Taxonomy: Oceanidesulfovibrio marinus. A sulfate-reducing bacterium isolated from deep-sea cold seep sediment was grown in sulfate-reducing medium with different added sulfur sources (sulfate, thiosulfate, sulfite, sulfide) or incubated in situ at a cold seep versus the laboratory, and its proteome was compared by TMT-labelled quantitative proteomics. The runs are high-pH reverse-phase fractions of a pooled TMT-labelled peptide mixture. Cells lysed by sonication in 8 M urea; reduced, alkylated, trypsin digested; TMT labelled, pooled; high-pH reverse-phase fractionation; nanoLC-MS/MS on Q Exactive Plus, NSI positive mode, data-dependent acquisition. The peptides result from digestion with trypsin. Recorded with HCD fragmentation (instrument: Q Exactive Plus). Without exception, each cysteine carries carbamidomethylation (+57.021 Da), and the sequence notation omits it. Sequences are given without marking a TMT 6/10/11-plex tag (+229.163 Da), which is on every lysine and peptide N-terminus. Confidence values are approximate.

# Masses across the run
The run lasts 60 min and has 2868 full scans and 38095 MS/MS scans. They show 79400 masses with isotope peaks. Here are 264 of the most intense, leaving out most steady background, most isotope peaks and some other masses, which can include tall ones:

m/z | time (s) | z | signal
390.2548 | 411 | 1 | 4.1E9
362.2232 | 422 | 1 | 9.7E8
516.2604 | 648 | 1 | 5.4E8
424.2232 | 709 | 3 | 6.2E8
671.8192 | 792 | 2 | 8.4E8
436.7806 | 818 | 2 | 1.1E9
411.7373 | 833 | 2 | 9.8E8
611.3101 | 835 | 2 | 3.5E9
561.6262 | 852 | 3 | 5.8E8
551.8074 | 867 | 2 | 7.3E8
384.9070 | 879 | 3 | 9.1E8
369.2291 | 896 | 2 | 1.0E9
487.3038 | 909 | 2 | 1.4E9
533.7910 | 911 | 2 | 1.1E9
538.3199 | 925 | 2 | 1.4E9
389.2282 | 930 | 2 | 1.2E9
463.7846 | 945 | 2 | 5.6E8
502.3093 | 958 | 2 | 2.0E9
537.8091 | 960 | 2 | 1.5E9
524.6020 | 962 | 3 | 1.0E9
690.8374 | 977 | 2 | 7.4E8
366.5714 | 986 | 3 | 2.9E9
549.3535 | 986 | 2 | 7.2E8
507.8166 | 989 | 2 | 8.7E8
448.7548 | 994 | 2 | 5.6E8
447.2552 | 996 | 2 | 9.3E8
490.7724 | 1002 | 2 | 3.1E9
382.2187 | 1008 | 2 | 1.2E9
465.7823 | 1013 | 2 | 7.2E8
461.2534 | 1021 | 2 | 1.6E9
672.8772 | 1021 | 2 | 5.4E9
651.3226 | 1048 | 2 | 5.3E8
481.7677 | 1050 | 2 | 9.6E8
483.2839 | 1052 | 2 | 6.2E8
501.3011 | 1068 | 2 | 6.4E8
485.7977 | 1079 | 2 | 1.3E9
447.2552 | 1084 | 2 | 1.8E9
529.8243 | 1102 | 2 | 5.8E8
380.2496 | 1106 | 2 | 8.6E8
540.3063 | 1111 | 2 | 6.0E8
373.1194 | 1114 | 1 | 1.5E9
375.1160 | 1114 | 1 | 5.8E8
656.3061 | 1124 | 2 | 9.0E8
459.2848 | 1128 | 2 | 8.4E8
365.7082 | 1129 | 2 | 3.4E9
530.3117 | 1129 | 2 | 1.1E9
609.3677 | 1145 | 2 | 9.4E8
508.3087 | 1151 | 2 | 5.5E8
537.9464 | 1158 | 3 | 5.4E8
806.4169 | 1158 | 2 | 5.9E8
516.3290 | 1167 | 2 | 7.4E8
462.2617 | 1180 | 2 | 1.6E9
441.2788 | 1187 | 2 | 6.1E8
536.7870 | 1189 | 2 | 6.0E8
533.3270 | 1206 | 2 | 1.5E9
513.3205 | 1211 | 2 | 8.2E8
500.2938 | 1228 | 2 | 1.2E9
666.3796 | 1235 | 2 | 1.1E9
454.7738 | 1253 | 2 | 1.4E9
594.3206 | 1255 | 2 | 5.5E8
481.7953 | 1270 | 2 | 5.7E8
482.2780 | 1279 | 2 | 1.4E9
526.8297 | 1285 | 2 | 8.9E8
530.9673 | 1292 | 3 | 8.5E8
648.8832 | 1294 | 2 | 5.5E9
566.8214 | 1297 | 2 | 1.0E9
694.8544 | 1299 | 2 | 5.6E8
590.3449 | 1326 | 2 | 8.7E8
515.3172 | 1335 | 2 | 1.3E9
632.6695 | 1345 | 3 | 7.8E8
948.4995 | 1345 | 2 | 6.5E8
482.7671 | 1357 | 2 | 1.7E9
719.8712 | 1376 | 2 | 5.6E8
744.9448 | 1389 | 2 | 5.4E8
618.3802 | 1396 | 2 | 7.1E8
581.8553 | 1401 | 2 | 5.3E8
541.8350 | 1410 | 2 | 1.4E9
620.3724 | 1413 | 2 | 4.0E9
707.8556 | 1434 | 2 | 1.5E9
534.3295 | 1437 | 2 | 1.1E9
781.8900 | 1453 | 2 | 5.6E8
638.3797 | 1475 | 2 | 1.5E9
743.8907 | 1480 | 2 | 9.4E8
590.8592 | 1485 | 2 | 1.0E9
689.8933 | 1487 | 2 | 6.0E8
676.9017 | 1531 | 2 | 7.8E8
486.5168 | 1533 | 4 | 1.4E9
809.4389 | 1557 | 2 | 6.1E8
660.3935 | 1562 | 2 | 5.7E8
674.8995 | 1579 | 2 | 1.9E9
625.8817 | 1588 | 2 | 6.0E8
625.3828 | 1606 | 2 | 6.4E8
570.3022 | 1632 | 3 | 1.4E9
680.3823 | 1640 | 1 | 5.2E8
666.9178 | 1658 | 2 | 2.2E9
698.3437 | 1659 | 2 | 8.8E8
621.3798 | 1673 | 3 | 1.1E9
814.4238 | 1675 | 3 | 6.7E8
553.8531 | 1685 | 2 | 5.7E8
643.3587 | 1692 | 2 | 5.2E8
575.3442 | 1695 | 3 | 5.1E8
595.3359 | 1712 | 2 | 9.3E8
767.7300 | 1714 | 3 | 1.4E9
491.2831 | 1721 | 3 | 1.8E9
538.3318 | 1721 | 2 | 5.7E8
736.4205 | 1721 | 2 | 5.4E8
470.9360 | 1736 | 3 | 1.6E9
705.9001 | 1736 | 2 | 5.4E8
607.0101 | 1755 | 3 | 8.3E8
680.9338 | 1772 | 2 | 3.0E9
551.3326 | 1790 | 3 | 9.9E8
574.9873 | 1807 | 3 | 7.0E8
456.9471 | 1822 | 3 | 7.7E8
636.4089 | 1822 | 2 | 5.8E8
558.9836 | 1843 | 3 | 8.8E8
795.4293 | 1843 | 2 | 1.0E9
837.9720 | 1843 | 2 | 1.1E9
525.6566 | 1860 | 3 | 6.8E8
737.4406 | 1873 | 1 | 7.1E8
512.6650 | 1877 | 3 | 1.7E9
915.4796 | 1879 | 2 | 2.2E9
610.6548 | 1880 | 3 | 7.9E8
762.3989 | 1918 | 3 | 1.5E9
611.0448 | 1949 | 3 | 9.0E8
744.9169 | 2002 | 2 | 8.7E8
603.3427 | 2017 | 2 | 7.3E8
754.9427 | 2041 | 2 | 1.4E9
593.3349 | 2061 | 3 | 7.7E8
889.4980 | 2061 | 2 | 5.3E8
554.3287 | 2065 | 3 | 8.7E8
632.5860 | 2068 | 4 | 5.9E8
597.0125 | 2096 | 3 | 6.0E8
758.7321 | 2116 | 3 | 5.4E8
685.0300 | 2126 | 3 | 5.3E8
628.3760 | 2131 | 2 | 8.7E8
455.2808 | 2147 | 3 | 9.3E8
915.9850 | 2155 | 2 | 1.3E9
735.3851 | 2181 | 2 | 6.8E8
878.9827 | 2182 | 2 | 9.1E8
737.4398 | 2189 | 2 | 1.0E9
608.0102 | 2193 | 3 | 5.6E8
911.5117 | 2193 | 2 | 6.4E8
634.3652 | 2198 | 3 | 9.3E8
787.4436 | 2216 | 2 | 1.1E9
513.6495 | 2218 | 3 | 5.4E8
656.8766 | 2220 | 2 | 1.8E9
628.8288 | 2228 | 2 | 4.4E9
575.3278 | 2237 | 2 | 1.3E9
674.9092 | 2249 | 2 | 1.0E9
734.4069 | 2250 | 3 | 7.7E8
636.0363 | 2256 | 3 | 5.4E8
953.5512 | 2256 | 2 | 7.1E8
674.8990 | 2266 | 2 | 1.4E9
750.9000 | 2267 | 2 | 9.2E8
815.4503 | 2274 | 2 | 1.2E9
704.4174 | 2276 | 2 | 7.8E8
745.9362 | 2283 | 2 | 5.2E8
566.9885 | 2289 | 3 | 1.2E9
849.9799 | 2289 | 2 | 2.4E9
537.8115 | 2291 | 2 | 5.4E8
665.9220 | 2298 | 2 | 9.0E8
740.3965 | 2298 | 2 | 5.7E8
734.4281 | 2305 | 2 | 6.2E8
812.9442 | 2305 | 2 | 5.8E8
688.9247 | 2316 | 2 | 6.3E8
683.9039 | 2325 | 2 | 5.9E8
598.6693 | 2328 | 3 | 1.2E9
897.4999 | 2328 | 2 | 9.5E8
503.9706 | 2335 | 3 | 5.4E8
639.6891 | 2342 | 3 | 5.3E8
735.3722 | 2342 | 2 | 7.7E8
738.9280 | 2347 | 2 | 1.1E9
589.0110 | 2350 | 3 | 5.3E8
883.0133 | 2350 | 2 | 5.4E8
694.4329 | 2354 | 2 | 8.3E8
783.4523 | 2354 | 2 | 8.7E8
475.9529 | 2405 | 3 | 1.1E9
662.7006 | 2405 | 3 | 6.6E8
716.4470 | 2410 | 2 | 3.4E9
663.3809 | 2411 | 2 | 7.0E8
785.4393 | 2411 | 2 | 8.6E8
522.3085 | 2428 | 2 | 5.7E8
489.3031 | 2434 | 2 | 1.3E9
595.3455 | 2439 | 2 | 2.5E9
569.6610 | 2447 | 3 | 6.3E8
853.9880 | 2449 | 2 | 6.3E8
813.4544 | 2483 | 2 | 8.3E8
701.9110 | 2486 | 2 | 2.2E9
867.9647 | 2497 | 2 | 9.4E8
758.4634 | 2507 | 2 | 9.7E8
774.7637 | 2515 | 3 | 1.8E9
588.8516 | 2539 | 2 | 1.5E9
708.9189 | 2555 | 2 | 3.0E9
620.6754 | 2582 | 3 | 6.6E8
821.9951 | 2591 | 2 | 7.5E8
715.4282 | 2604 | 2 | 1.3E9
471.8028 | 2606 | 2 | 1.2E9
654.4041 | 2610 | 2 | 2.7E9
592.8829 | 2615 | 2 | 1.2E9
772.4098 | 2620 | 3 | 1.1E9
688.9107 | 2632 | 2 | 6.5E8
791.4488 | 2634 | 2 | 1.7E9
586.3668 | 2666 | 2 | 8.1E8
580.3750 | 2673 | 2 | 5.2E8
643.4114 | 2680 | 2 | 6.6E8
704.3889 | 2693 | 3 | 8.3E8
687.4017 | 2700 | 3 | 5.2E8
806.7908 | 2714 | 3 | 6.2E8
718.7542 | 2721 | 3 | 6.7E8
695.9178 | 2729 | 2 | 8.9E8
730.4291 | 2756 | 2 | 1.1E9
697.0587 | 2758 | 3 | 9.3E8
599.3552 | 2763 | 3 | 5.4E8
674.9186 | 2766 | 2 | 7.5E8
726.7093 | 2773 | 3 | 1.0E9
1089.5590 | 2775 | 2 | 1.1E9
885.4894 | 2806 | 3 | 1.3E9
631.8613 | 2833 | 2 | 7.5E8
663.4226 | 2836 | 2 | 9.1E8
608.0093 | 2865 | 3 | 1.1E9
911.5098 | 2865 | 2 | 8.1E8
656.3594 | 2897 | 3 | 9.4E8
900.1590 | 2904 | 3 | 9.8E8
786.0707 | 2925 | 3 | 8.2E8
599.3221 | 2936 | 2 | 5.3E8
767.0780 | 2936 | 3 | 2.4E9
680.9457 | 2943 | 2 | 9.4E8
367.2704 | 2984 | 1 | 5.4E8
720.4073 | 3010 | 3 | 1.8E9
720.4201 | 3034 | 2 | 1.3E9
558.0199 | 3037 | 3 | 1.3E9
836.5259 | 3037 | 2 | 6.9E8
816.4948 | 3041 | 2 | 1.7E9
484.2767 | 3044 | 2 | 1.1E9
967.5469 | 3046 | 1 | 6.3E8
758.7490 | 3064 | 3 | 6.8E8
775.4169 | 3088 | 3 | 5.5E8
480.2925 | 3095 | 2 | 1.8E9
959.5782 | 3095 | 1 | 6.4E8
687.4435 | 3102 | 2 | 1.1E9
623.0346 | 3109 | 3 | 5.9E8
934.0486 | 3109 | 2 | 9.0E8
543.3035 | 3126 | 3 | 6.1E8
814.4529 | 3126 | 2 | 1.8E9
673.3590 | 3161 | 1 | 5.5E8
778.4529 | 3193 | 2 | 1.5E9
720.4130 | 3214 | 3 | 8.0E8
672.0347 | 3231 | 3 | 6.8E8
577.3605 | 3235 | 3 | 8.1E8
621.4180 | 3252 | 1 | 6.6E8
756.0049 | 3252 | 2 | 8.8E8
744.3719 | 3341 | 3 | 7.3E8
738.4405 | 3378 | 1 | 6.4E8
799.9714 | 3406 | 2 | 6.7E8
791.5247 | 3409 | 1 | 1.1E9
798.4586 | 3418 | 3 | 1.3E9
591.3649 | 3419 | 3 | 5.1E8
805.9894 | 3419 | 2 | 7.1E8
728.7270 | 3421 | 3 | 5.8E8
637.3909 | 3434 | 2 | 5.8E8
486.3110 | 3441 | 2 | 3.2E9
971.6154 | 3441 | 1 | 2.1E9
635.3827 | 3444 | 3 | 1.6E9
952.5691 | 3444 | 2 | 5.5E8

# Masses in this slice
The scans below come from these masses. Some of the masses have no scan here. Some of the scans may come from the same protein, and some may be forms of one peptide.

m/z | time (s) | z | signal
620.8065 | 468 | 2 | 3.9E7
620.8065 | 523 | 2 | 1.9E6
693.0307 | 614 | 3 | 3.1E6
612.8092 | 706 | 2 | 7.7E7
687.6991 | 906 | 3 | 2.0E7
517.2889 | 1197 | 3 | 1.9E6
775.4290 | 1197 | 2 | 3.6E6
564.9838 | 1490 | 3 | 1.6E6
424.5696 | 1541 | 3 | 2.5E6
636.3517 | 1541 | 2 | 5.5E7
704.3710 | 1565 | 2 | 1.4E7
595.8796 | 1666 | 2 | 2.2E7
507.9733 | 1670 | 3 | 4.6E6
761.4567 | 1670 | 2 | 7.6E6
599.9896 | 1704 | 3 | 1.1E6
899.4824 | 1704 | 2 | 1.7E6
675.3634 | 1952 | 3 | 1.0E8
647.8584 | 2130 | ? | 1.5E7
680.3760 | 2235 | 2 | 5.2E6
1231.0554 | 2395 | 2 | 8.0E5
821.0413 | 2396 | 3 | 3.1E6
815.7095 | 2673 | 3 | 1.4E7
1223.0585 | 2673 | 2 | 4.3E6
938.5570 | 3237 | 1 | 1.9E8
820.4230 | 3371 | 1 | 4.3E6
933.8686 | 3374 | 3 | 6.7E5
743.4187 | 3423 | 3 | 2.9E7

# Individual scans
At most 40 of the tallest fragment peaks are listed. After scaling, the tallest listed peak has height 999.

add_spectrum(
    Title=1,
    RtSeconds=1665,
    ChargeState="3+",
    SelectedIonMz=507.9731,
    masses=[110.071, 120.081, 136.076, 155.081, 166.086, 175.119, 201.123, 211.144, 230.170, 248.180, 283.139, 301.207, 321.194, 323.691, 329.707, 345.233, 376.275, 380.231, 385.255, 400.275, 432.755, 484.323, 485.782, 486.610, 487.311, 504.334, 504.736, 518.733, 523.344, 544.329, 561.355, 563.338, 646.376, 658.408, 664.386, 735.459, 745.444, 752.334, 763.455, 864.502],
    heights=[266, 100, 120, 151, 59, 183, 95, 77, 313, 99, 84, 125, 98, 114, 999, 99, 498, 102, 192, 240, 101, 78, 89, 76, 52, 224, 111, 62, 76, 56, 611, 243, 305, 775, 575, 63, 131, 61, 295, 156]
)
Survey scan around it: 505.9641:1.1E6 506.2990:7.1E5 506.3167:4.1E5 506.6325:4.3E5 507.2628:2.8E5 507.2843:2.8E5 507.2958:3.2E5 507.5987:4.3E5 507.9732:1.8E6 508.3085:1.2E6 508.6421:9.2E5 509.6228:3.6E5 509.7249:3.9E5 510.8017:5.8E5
Putative IDs:
1. AVYTVTPGQK	0.99
Source protein: Autotransporter secretion outer membrane protein TamA (E8L03_14910, A0ABX6NHN7)
Fragment matches:
y1	376.275
y2	504.334
y3	561.355
y4	658.408
y4(2+)	329.707
y5(2+)	380.231
b1	301.207
b2	400.275
b3	563.338
b4	664.386
b5	763.455
b6	864.502
y2-17	487.311
y3-17	544.329
y4-17(2+)	321.194
b4-18	646.376
b5-18	745.444
a5	735.459
internal PG	155.081
internal TV	201.123
internal PGQ	283.139
imm Y	136.076
intact tag	230.170

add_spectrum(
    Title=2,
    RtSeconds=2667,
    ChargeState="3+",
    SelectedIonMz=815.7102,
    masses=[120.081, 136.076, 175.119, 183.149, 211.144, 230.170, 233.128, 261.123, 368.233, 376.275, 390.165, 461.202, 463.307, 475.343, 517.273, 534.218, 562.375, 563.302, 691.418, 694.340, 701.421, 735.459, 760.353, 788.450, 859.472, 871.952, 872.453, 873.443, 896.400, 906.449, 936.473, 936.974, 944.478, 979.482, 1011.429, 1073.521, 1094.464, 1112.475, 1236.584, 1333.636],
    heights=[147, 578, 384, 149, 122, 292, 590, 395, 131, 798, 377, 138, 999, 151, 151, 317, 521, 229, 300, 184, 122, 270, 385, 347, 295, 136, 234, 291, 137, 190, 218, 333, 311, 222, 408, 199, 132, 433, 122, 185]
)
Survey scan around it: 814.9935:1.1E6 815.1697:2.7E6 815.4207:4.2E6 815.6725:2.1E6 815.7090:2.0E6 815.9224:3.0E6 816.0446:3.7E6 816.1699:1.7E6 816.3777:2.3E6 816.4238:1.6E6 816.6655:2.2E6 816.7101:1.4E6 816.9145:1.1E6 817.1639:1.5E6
Putative IDs:
1. FGEMSDDTPYEALNENLDR	0.99
Source protein: Protein TolQ (tolQ, A0A6P1ZJJ5)
Fragment matches:
y1	175.119
y4	517.273
y6	760.353
y7	873.443
y8	944.478
y9	1073.521
y10	1236.584
y11	1333.636
b3	563.302
b4	694.340
b6	896.400
b7	1011.429
b8	1112.475
b8-18	1094.464
internal PYE	390.165
internal PYEA	461.202
imm F	120.081
imm Y	136.076
intact tag	230.170

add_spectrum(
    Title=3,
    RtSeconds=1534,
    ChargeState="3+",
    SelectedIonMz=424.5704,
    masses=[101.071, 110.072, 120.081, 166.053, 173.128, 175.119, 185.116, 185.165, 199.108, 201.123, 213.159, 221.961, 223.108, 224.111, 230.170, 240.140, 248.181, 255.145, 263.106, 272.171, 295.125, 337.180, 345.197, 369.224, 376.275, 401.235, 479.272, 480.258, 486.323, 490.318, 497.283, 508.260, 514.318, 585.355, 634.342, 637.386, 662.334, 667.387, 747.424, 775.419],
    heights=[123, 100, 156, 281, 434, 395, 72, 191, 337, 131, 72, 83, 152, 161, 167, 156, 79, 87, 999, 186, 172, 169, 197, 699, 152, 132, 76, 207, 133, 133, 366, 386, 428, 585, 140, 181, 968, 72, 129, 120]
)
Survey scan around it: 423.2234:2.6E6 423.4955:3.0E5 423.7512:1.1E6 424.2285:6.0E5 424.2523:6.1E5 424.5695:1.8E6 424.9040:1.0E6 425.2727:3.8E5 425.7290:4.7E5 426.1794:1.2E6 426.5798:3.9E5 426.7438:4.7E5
Putative IDs:
1. DYPGIQPPR	0.99
Source protein: Chemotaxis protein (E8L03_04815, A0ABX6NDN5)
Fragment matches:
y1	175.119
y2	272.171
y3	369.224
y3(2+)	185.116
y4	497.283
y6	667.387
b1	345.197
b2	508.260
b4	662.334
b5	775.419
y2-17	255.145
y4-18	479.272
a4	634.342
a5	747.424
imm Q	101.071
intact tag	230.170

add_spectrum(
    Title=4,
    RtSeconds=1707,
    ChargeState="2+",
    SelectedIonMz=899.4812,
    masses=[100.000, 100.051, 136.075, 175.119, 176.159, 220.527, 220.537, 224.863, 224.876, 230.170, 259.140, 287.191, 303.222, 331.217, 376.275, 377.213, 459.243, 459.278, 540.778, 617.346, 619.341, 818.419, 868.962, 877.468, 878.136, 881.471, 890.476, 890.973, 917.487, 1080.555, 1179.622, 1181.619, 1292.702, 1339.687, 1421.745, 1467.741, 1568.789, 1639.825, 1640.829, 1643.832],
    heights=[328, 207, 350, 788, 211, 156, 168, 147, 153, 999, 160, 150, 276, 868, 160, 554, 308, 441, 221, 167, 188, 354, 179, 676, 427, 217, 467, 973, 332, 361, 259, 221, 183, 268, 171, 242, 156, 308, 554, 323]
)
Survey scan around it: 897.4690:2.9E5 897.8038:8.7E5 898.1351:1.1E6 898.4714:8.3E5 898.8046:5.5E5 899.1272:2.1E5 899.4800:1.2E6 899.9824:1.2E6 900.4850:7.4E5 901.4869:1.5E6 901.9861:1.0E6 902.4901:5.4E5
Putative IDs:
1. TQGTSNVYVLETTR	0.99
Source protein: Uncharacterized protein (E8L03_19445, A0ABX6NJX2)
Fragment matches:
y1	175.119
y3	377.213
y5	619.341
y7	881.471
y10	1181.619
y12	1339.687
y13	1467.741
b1	331.217
b2	459.278
b4	617.346
b6	818.419
b7	917.487
b8	1080.555
b9	1179.622
b10	1292.702
b11	1421.745
y2-17	259.140
a1	303.222
precursor-18(2+)	890.476
precursor-17(2+)	890.973
imm Y	136.075
intact tag	230.170

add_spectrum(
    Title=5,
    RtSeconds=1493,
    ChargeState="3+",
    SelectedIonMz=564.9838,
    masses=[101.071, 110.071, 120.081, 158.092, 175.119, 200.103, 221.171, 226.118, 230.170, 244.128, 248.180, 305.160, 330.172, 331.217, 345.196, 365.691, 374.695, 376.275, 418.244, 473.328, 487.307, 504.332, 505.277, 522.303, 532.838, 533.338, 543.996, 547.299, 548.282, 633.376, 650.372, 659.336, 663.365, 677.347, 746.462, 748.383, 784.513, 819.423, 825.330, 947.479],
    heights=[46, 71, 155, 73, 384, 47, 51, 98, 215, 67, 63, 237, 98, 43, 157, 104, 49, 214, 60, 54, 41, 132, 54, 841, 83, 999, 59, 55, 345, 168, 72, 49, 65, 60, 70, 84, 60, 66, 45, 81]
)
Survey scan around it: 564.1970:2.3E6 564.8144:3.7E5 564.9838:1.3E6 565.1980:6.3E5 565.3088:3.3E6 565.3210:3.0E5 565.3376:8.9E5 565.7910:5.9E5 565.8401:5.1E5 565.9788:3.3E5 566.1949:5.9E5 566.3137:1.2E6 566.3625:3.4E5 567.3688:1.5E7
Putative IDs:
1. SMQTAAQIEQK	0.99
Source protein: Ectoine utilization protein EutA (E8L03_13985, A0ABX6NH60)
Fragment matches:
y1	376.275
y2	504.332
y3	633.376
y4	746.462
b4	677.347
b5	748.383
b6	819.423
b7	947.479
y2-17	487.307
b4-18	659.336
imm Q	101.071
intact tag	230.170

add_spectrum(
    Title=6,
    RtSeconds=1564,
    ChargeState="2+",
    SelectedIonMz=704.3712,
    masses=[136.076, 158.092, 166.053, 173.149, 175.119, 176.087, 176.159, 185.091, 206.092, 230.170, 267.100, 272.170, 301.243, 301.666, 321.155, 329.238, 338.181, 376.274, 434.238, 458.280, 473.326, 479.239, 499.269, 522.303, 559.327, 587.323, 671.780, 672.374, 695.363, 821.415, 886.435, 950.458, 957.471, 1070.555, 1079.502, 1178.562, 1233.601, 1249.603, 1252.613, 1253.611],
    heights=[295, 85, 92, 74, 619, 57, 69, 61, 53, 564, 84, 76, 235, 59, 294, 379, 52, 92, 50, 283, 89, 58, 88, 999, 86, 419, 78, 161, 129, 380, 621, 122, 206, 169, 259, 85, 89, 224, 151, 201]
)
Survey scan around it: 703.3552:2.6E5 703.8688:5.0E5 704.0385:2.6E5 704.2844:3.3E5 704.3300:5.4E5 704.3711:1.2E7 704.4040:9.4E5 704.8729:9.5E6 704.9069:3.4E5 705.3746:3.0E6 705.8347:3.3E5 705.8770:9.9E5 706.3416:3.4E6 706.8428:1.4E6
Putative IDs:
1. VEEPSDALYR	0.99
Source protein: Aldehyde ferredoxin oxidoreductase (E8L03_11255, A0ABX6NFT8)
Fragment matches:
y1	175.119
y2	338.181
y4	522.303
y7	821.415
y8	950.458
y9	1079.502
b1	329.238
b2	458.280
b3	587.323
b6	886.435
b7	957.471
b8	1070.555
y1-17	158.092
y2-17	321.155
y3-17	434.238
a1	301.243
a3	559.327
precursor-18(2+)	695.363
internal PS	185.091
imm Y	136.076
intact tag	230.170

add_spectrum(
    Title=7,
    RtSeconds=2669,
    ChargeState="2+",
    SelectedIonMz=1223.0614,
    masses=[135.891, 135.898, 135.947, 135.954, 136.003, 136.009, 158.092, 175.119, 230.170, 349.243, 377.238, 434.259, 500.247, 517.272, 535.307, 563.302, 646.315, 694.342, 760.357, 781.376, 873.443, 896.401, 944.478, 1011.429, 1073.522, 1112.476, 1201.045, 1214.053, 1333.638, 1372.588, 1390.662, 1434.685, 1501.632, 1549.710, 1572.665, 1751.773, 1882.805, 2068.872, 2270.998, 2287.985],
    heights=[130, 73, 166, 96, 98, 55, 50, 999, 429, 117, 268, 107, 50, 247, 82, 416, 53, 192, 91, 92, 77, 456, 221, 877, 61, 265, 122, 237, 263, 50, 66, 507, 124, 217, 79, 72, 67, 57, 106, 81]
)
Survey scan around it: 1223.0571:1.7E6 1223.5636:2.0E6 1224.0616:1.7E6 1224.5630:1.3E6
The same neutral mass as scan 2, at another charge and at about the same time. The peaks in common include scan 2's b8, y1, y4, y6, y7, y8, y9 and y11.
Putative IDs:
1. FGEMSDDTPYEALNENLDR	0.99
Source protein: Protein TolQ (tolQ, A0A6P1ZJJ5)
Fragment matches:
y1	175.119
y4	517.272
y5	646.315
y6	760.357
y7	873.443
y8	944.478
y9	1073.522
y11	1333.638
y12	1434.685
y13	1549.710
y15	1751.773
y16	1882.805
y18	2068.872
b1	377.238
b2	434.259
b3	563.302
b4	694.342
b5	781.376
b6	896.401
b7	1011.429
b8	1112.476
b10	1372.588
b11	1501.632
b12	1572.665
b18	2270.998
y1-17	158.092
y4-17	500.247
a1	349.243
a3	535.307
precursor-18(2+)	1214.053
intact tag	230.170

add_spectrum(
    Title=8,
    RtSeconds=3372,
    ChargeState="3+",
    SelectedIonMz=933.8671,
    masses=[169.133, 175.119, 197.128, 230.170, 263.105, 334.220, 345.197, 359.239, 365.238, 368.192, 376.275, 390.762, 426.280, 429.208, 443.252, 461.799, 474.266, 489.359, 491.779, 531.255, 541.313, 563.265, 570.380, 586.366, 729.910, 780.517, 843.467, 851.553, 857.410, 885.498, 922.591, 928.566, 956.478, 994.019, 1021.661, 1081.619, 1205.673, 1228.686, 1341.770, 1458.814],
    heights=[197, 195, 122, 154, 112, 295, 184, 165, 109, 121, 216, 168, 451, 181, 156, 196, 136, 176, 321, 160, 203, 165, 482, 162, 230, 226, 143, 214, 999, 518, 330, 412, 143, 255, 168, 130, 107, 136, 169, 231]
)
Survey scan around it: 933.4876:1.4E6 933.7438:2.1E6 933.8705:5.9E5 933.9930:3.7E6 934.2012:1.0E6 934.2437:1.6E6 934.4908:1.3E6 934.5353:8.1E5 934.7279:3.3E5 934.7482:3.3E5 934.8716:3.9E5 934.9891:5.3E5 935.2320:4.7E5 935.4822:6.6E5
Putative IDs:
1. VSNALGNPVFLPGVNYPDQVLK	0.90
Source protein: Chemotaxis protein (E8L03_04815, A0ABX6NDN5)
Fragment matches:
y1	376.275
y2	489.359
y6	928.566
y8	1205.673
y11	1458.814
y11(2+)	729.910
b7	885.498
b9	1081.619
b10	1228.686
b11	1341.770
internal GNPV	368.192
internal PGVNY	531.255
intact tag	230.170

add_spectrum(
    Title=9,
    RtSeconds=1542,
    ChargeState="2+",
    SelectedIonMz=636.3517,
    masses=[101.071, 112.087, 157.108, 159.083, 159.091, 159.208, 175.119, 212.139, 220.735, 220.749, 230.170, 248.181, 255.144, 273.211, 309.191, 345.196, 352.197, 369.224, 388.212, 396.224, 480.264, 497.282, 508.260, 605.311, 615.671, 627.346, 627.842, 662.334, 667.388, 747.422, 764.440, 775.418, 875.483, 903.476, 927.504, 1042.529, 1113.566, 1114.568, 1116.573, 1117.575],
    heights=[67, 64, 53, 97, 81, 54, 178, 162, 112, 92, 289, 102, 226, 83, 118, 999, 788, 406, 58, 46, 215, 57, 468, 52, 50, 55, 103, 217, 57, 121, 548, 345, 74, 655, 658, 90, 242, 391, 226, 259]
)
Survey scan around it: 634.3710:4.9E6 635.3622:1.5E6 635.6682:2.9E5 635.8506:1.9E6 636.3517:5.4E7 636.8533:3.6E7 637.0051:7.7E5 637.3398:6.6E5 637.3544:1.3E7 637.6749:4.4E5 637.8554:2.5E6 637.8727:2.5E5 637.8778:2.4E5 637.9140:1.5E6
Same neutral mass as scan 3, in a different charge state and at about the same time. Recurring here: scan 3's b1, b2, b4, b5, y1, y3, y4 and y6.
Putative IDs:
1. DYPGIQPPR	0.99
Source protein: Chemotaxis protein (E8L03_04815, A0ABX6NDN5)
Fragment matches:
y1	175.119
y3	369.224
y4	497.282
y6	667.388
y7	764.440
y8	927.504
b1	345.196
b2	508.260
b3	605.311
b4	662.334
b5	775.418
b6	903.476
y1-18	157.108
y2-17	255.144
y3-17	352.197
a2	480.264
a5	747.422
a6	875.483
precursor-18(2+)	627.346
precursor-17(2+)	627.842
internal PGIQ	396.224
imm Q	101.071
imm R-17	112.087
intact tag	230.170

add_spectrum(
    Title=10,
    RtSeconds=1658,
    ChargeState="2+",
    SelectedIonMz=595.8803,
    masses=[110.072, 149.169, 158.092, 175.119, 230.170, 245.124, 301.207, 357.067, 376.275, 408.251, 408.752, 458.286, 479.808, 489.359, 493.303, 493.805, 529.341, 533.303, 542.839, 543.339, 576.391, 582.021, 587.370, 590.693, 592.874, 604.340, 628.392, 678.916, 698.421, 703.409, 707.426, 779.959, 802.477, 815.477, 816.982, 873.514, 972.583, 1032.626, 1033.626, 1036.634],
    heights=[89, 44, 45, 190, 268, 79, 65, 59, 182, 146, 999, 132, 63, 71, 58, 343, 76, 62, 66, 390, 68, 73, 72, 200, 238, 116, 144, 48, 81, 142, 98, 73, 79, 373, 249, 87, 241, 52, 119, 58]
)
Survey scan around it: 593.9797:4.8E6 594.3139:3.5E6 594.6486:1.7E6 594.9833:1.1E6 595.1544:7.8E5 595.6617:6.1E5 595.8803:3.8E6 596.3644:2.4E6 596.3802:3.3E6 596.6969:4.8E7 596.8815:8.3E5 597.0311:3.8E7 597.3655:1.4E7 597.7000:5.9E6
Putative IDs:
1. ANSISLK	0.98
Source protein: Uncharacterized protein (E8L03_19445, A0ABX6NJX2)
Fragment matches:
y1	376.275
y2	489.359
y3	576.391
b1	301.207
b6	815.477
precursor-17(2+)	587.370
intact tag	230.170
Probably mixed in: GKGDVAVVATGISR, 3+, precursor 596.70. Ions: y1 175.119, y5 533.303, y6 604.340, y7 703.409, y8 802.477, y9 873.514, y10 972.583

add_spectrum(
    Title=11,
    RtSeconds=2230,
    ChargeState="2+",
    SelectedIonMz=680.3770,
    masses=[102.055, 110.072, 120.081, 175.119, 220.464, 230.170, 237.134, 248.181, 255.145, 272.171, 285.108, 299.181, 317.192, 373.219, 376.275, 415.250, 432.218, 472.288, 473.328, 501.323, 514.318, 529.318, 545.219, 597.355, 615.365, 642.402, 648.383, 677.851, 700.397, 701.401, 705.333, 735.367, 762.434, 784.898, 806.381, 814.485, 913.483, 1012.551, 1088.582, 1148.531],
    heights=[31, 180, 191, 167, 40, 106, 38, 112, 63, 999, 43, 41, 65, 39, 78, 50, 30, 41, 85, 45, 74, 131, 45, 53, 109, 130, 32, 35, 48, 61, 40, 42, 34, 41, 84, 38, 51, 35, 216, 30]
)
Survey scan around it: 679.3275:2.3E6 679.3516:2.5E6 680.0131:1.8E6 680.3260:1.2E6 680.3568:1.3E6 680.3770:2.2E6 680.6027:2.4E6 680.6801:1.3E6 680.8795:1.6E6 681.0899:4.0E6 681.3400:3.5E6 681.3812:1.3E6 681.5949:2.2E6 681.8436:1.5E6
Putative IDs:
1. GLELPAYDPR	0.60
Source protein: Aldehyde ferredoxin oxidoreductase (E8L03_11255, A0ABX6NFT8), if the peptide is right
Fragment matches:
y1	175.119
y2	272.171
b3	529.318
b4	642.402
b8	1088.582
y2-17	255.145
a3	501.323
imm E	102.055
intact tag	230.170

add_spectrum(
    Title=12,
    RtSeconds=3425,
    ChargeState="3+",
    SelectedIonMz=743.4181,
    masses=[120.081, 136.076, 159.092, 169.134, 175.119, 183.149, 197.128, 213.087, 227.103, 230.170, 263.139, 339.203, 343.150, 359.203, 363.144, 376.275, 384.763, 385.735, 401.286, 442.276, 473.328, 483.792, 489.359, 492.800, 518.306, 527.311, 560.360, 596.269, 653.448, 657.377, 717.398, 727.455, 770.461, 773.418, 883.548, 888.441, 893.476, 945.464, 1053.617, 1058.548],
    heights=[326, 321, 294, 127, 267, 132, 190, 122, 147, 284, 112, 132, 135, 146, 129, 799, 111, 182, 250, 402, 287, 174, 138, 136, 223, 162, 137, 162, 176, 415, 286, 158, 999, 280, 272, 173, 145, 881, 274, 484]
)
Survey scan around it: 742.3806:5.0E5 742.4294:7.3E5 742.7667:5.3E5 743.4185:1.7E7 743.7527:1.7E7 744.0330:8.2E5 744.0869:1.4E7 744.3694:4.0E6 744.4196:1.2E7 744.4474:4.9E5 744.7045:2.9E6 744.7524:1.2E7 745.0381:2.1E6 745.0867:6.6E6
Putative IDs:
1. IQGELITSVLGDDAADILR	0.99
Source protein: Chemotaxis protein (E8L03_04815, A0ABX6NDN5)
Fragment matches:
y1	175.119
y3	401.286
y7	773.418
y8	888.441
y9	945.464
y10	1058.548
b4	657.377
b5	770.461
b6	883.548
b8-18	1053.617
intact tag	230.170

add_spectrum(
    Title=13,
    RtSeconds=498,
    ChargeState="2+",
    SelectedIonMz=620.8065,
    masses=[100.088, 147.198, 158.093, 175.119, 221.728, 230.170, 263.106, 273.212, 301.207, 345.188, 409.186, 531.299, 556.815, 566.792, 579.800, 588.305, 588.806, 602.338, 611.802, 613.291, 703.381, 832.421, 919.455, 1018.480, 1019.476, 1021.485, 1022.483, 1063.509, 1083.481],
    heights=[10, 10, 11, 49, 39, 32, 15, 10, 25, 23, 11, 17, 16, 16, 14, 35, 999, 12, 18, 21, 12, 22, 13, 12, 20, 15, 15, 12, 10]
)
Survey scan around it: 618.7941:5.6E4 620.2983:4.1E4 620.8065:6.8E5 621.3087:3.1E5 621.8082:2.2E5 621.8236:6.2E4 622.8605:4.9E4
Putative IDs:
1. ATEATESM[Oxidation]R	0.90
Source protein: Chemotaxis protein (E8L03_04815, A0ABX6NDN5)
Fragment matches:
y1	175.119
y3	409.186
b1	301.207
b3	531.299
b4	602.338
b5	703.381
b6	832.421
b7	919.455
y1-17	158.093
y3-64	345.188
a1	273.212
precursor-64(2+)	588.806
precursor-18(2+)	611.802
intact tag	230.170

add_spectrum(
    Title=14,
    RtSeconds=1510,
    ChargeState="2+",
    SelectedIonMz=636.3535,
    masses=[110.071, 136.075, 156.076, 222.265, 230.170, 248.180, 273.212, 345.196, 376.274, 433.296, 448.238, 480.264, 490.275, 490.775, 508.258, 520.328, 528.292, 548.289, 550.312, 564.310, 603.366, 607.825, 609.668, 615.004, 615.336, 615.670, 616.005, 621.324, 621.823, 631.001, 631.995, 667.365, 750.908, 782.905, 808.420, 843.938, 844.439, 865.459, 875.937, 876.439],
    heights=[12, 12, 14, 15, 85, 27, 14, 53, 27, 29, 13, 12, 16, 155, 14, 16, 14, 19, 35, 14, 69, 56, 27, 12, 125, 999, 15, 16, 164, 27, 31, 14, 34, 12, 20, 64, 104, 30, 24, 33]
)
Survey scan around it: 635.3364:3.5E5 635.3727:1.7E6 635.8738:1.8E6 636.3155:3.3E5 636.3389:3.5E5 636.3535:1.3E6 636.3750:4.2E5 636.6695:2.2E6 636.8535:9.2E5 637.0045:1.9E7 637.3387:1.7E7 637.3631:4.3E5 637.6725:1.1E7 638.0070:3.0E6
Putative IDs:
1. DYPGIQPPR	0.90
Source protein: Chemotaxis protein (E8L03_04815, A0ABX6NDN5)
Fragment matches:
b1	345.196
b2	508.258
a2	480.264
imm Y	136.075
intact tag	230.170

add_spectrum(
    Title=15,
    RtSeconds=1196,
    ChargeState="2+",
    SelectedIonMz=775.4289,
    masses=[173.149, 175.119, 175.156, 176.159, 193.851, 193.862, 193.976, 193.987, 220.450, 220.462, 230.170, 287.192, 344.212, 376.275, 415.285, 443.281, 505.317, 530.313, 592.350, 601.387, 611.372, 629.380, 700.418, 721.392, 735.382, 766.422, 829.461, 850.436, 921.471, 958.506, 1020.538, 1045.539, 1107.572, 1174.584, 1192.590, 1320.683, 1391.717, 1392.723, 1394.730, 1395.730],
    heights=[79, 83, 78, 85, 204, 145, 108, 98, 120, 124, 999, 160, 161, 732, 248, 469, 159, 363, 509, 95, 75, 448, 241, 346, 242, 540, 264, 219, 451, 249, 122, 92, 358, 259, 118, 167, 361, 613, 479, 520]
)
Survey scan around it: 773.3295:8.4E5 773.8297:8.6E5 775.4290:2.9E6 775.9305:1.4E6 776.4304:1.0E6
Putative IDs:
1. GGVSVAEESEK	0.99
Source protein: Methyltransferase small domain-containing protein (E8L03_10165, A0ABX6NHQ7)
Fragment matches:
y1	376.275
y2	505.317
y3	592.350
y4	721.392
y5	850.436
y6	921.471
y7	1020.538
y8	1107.572
b1	287.192
b2	344.212
b3	443.281
b4	530.313
b5	629.380
b6	700.418
b7	829.461
b8	958.506
b9	1045.539
b10	1174.584
b5-18	611.372
a3	415.285
a5	601.387
precursor-18(2+)	766.422
intact tag	230.170

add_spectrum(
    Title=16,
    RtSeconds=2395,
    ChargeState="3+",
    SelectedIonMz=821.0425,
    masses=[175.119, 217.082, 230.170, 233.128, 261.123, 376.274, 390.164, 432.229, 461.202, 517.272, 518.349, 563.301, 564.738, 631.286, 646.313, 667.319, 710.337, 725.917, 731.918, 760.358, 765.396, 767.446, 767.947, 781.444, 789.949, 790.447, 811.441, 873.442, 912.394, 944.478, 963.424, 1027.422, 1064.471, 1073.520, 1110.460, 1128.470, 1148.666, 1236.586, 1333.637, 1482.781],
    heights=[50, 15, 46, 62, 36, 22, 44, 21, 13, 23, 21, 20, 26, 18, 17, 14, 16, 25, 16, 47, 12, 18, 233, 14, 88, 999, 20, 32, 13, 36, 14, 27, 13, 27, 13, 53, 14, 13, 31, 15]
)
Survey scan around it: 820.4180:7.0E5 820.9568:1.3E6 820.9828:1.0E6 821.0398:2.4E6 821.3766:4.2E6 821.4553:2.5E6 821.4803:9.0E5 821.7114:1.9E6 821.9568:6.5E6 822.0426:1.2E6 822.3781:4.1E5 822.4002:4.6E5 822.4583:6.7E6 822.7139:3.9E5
Relative to scan 2, this peptide measures about 16.00 Da heavier. Shared peaks include scan 2's y1, y4, y6, y7, y8, y9, y10 and y11. Moved by the same mass: that scan's b4 to 710.337, b6 to 912.394, b7 to 1027.422, b8 to 1128.470.
Putative IDs:
1. FGEM[Oxidation]SDDTPYEALNENLDR	0.99
Source protein: Protein TolQ (tolQ, A0A6P1ZJJ5)
Fragment matches:
y1	175.119
y4	517.272
y5	646.313
y6	760.358
y7	873.442
y8	944.478
y9	1073.520
y10	1236.586
y11	1333.637
y11(2+)	667.319
b3	563.301
b4	710.337
b6	912.394
b7	1027.422
b8	1128.470
b7-64	963.424
b8-64	1064.471
b8-18	1110.460
intact tag	230.170

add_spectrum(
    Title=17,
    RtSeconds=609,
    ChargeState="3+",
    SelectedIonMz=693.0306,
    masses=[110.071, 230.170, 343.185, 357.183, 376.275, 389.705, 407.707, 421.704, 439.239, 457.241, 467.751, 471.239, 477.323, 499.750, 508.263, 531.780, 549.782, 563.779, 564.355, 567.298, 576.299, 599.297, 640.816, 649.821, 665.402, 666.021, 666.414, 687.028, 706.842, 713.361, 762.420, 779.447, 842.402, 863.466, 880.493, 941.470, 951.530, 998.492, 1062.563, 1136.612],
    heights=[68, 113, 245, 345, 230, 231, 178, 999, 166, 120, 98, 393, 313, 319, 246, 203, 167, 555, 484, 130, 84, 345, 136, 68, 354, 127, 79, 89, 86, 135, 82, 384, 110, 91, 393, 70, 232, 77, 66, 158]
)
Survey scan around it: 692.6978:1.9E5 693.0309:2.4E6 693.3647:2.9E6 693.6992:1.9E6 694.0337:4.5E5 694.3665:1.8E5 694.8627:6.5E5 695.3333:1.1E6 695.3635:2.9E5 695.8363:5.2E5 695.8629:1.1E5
Putative IDs:
1. QM[Oxidation]AHEVGQATNTSTK	0.70
2. M[Oxidation]QAHEVGQATNTSTK	0.25
The peaks leave doubt about the order of one residue pair.
Source protein: Chemotaxis protein (E8L03_04815, A0ABX6NDN5), if the peptide is right
Fragment matches (top candidate):
y1	376.275
y2	477.323
y3	564.355
y4	665.402
y5	779.447
y6	880.493
y7	951.530
y9	1136.612
b3	576.299
b4	713.361
b4(2+)	357.183
b5	842.402
b5(2+)	421.704
b6	941.470
b6(2+)	471.239
b7	998.492
b7(2+)	499.750
b8(2+)	563.779
b9(2+)	599.297
b10(2+)	649.821
b11(2+)	706.842
y5-17	762.420
y6-17	863.466
y7-17(2+)	467.751
y8-17	1062.563
y8-17(2+)	531.780
b10-18(2+)	640.816
precursor-18(3+)	687.028
imm H	110.071
intact tag	230.170

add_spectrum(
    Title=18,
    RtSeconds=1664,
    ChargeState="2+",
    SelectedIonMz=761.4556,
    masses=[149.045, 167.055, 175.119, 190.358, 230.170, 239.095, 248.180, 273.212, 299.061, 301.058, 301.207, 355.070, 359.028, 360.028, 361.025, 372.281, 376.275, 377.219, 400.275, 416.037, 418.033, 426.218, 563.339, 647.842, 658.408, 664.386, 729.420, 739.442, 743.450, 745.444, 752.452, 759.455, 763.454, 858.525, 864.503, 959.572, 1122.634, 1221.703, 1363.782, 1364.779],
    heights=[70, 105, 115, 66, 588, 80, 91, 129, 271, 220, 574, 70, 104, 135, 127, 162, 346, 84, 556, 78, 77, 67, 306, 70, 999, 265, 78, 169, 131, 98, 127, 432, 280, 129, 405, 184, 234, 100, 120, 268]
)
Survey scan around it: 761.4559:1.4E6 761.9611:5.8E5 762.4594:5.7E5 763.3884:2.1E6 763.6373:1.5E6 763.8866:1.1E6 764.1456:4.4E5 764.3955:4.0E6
Same neutral mass as scan 1, at another charge and at about the same time. The peaks in common include that scan's b1, b2, b3, b4, b5, b6, y1 and y4.
Putative IDs:
1. AVYTVTPGQK	0.99
Source protein: Autotransporter secretion outer membrane protein TamA (E8L03_14910, A0ABX6NHN7)
Fragment matches:
y1	376.275
y4	658.408
y5	759.455
y6	858.525
y7	959.572
y8	1122.634
y9	1221.703
b1	301.207
b2	400.275
b3	563.339
b4	664.386
b5	763.454
b6	864.503
b5-18	745.444
a1	273.212
a2	372.281
precursor-18(2+)	752.452
intact tag	230.170

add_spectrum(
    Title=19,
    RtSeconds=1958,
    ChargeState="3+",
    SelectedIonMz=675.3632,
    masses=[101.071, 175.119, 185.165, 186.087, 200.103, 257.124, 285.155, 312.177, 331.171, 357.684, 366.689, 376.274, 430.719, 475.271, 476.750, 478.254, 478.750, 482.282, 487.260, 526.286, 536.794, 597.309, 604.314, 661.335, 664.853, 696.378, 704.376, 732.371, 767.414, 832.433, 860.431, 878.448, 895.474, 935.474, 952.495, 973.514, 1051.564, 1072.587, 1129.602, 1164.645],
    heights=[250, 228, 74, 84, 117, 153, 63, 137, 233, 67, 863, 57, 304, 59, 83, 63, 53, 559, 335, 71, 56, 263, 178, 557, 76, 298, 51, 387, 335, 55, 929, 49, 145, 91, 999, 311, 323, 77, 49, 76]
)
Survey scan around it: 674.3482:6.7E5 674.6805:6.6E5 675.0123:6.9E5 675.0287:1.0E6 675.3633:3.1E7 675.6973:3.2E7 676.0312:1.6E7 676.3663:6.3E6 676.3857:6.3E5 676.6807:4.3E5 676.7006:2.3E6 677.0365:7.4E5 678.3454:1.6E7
Putative IDs:
1. SASEGAQLVGQAVDGIHR	0.99
Source protein: Chemotaxis protein (E8L03_04815, A0ABX6NDN5)
Fragment matches:
y1	175.119
y2	312.177
y4	482.282
y5	597.309
y6	696.378
y7	767.414
y8	895.474
y9	952.495
y9(2+)	476.750
y10	1051.564
y10(2+)	526.286
y11	1164.645
b3	475.271
b4	604.314
b5	661.335
b6	732.371
b7	860.431
b8	973.514
b9	1072.587
b10	1129.602
y8-17	878.448
y9-17	935.474
a6	704.376
a7	832.433
internal GQ	186.087
internal AQ	200.103
internal GAQ	257.124
internal VGQ	285.155
imm Q	101.071

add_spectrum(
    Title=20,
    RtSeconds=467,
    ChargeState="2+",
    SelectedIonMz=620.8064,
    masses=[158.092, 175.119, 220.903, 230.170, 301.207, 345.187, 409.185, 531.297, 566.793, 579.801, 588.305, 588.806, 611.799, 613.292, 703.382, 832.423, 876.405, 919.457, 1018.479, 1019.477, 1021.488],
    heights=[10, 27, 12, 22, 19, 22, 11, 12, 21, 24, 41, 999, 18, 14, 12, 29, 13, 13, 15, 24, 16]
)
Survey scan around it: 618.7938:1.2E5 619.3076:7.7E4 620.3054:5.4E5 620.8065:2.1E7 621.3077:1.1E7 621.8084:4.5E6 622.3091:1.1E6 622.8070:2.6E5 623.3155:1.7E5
The same precursor as scan 13. Recurring here: scan 13's b1, b3, b5, b6, b7, y1 and y3.
Putative IDs:
1. ATEATESM[Oxidation]R	0.90
Source protein: Chemotaxis protein (E8L03_04815, A0ABX6NDN5)
Fragment matches:
y1	175.119
y3	409.185
b1	301.207
b3	531.297
b5	703.382
b6	832.423
b7	919.457
y1-17	158.092
y3-64	345.187
y8-64	876.405
precursor-64(2+)	588.806
precursor-18(2+)	611.799
intact tag	230.170

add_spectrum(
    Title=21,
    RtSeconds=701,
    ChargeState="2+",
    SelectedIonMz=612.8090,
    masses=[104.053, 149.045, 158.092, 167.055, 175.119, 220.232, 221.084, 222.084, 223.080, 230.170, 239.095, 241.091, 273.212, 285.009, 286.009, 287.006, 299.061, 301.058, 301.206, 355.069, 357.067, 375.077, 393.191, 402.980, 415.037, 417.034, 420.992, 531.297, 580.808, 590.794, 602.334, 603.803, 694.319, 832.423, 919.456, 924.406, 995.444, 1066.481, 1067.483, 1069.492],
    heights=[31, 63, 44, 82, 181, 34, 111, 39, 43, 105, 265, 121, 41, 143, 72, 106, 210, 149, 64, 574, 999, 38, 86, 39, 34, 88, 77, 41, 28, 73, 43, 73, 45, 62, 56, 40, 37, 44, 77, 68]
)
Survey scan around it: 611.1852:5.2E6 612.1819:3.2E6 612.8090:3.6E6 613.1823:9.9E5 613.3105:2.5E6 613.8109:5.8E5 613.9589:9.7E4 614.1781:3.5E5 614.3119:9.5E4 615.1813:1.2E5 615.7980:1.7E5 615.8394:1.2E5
Against scan 20, this peptide measures about 15.99 Da lighter. The peaks in common include that scan's b1, b3, b6, b7 and y1. Moved by the same mass: that scan's y3 to 393.191.
Putative IDs:
1. ATEATESMR	0.99
Source protein: Chemotaxis protein (E8L03_04815, A0ABX6NDN5)
Fragment matches:
y1	175.119
y3	393.191
y6	694.319
y8	924.406
b1	301.206
b3	531.297
b4	602.334
b6	832.423
b7	919.456
y1-17	158.092
a1	273.212
precursor-18(2+)	603.803
imm M	104.053
intact tag	230.170

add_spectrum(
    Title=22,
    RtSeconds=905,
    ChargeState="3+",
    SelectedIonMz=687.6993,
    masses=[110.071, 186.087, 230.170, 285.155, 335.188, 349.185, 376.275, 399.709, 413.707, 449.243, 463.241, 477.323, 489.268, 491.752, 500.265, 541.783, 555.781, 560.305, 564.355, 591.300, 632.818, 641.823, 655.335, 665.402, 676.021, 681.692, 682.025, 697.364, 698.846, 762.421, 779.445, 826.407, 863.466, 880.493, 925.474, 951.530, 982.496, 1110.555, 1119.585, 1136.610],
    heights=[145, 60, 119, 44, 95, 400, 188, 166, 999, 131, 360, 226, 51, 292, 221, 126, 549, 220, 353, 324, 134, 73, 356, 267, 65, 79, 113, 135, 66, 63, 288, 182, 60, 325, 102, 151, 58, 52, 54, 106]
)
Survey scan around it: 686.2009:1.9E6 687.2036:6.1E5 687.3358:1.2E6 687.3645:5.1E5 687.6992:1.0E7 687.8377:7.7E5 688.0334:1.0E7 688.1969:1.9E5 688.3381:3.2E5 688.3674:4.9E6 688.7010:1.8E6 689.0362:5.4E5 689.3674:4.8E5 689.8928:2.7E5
Putative IDs:
1. QMAHEVGQATNTSTK	0.90
2. MQAHEVGQATNTSTK	0.05
The peaks leave doubt about the order of one residue pair.
Source protein: Chemotaxis protein (E8L03_04815, A0ABX6NDN5)
Fragment matches (top candidate):
y1	376.275
y2	477.323
y3	564.355
y4	665.402
y5	779.445
y6	880.493
y7	951.530
y9	1136.610
b2	489.268
b3	560.305
b4	697.364
b4(2+)	349.185
b5	826.407
b5(2+)	413.707
b6	925.474
b6(2+)	463.241
b7	982.496
b7(2+)	491.752
b8	1110.555
b8(2+)	555.781
b9(2+)	591.300
b10(2+)	641.823
b11(2+)	698.846
y5-17	762.421
y6-17	863.466
y9-17	1119.585
b10-18(2+)	632.818
precursor-18(3+)	681.692
precursor-17(3+)	682.025
internal GQ	186.087
internal VGQ	285.155
imm H	110.071
intact tag	230.170

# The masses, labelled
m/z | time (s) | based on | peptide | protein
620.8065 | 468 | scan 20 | ATEATESM[Oxidation]R | Chemotaxis protein (A0ABX6NDN5)
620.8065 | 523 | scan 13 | ATEATESM[Oxidation]R | Chemotaxis protein (A0ABX6NDN5)
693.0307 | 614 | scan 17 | QM[Oxidation]AHEVGQATNTSTK (uncertain) | Chemotaxis protein (A0ABX6NDN5), if the peptide is right
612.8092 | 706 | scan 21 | ATEATESMR | Chemotaxis protein (A0ABX6NDN5)
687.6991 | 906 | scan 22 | QMAHEVGQATNTSTK | Chemotaxis protein (A0ABX6NDN5)
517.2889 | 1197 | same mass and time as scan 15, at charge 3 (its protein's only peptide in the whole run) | GGVSVAEESEK | Methyltransferase small domain-containing protein (A0ABX6NHQ7) (rests on one peptide)
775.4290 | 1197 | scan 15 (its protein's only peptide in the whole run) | GGVSVAEESEK | Methyltransferase small domain-containing protein (A0ABX6NHQ7) (rests on one peptide)
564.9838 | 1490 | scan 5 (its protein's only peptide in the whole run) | SMQTAAQIEQK | Ectoine utilization protein EutA (A0ABX6NH60) (rests on one peptide)
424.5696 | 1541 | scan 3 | DYPGIQPPR | Chemotaxis protein (A0ABX6NDN5)
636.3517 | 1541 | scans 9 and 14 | DYPGIQPPR | Chemotaxis protein (A0ABX6NDN5)
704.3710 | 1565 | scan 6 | VEEPSDALYR | Aldehyde ferredoxin oxidoreductase (A0ABX6NFT8)
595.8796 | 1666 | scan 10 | ANSISLK | Uncharacterized protein (A0ABX6NJX2)
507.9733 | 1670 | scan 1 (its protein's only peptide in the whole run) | AVYTVTPGQK | Autotransporter secretion outer membrane protein TamA (A0ABX6NHN7) (rests on one peptide)
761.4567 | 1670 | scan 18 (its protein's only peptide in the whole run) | AVYTVTPGQK | Autotransporter secretion outer membrane protein TamA (A0ABX6NHN7) (rests on one peptide)
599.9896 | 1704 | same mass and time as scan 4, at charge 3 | TQGTSNVYVLETTR | Uncharacterized protein (A0ABX6NJX2)
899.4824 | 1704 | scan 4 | TQGTSNVYVLETTR | Uncharacterized protein (A0ABX6NJX2)
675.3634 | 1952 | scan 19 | SASEGAQLVGQAVDGIHR | Chemotaxis protein (A0ABX6NDN5)
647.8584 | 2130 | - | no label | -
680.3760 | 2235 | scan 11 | GLELPAYDPR (uncertain) | Aldehyde ferredoxin oxidoreductase (A0ABX6NFT8), if the peptide is right
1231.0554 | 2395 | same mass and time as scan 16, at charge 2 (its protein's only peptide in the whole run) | FGEM[Oxidation]SDDTPYEALNENLDR | tolQ (rests on one peptide)
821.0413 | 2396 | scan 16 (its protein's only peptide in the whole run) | FGEM[Oxidation]SDDTPYEALNENLDR | tolQ (rests on one peptide)
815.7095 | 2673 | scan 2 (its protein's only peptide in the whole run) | FGEMSDDTPYEALNENLDR | tolQ (rests on one peptide)
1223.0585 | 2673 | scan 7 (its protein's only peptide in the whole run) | FGEMSDDTPYEALNENLDR | tolQ (rests on one peptide)
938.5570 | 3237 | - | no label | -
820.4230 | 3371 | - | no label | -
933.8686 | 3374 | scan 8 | VSNALGNPVFLPGVNYPDQVLK | Chemotaxis protein (A0ABX6NDN5)
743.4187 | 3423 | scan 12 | IQGELITSVLGDDAADILR | Chemotaxis protein (A0ABX6NDN5)

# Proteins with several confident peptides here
- Scans 3, 8, 9, 12, 13, 14, 19, 20, 21 and 22: 6 peptides of Chemotaxis protein (E8L03_04815, A0ABX6NDN5). These scans cover residues 150-168, 300-317, 406-414, 548-584 and 628-636 of its 694 residues. Scan 17 may belong here too.
- Scans 4 and 10: 2 peptides of Uncharacterized protein (E8L03_19445, A0ABX6NJX2). These scans cover residues 59-72 and 301-307 of its 345 residues.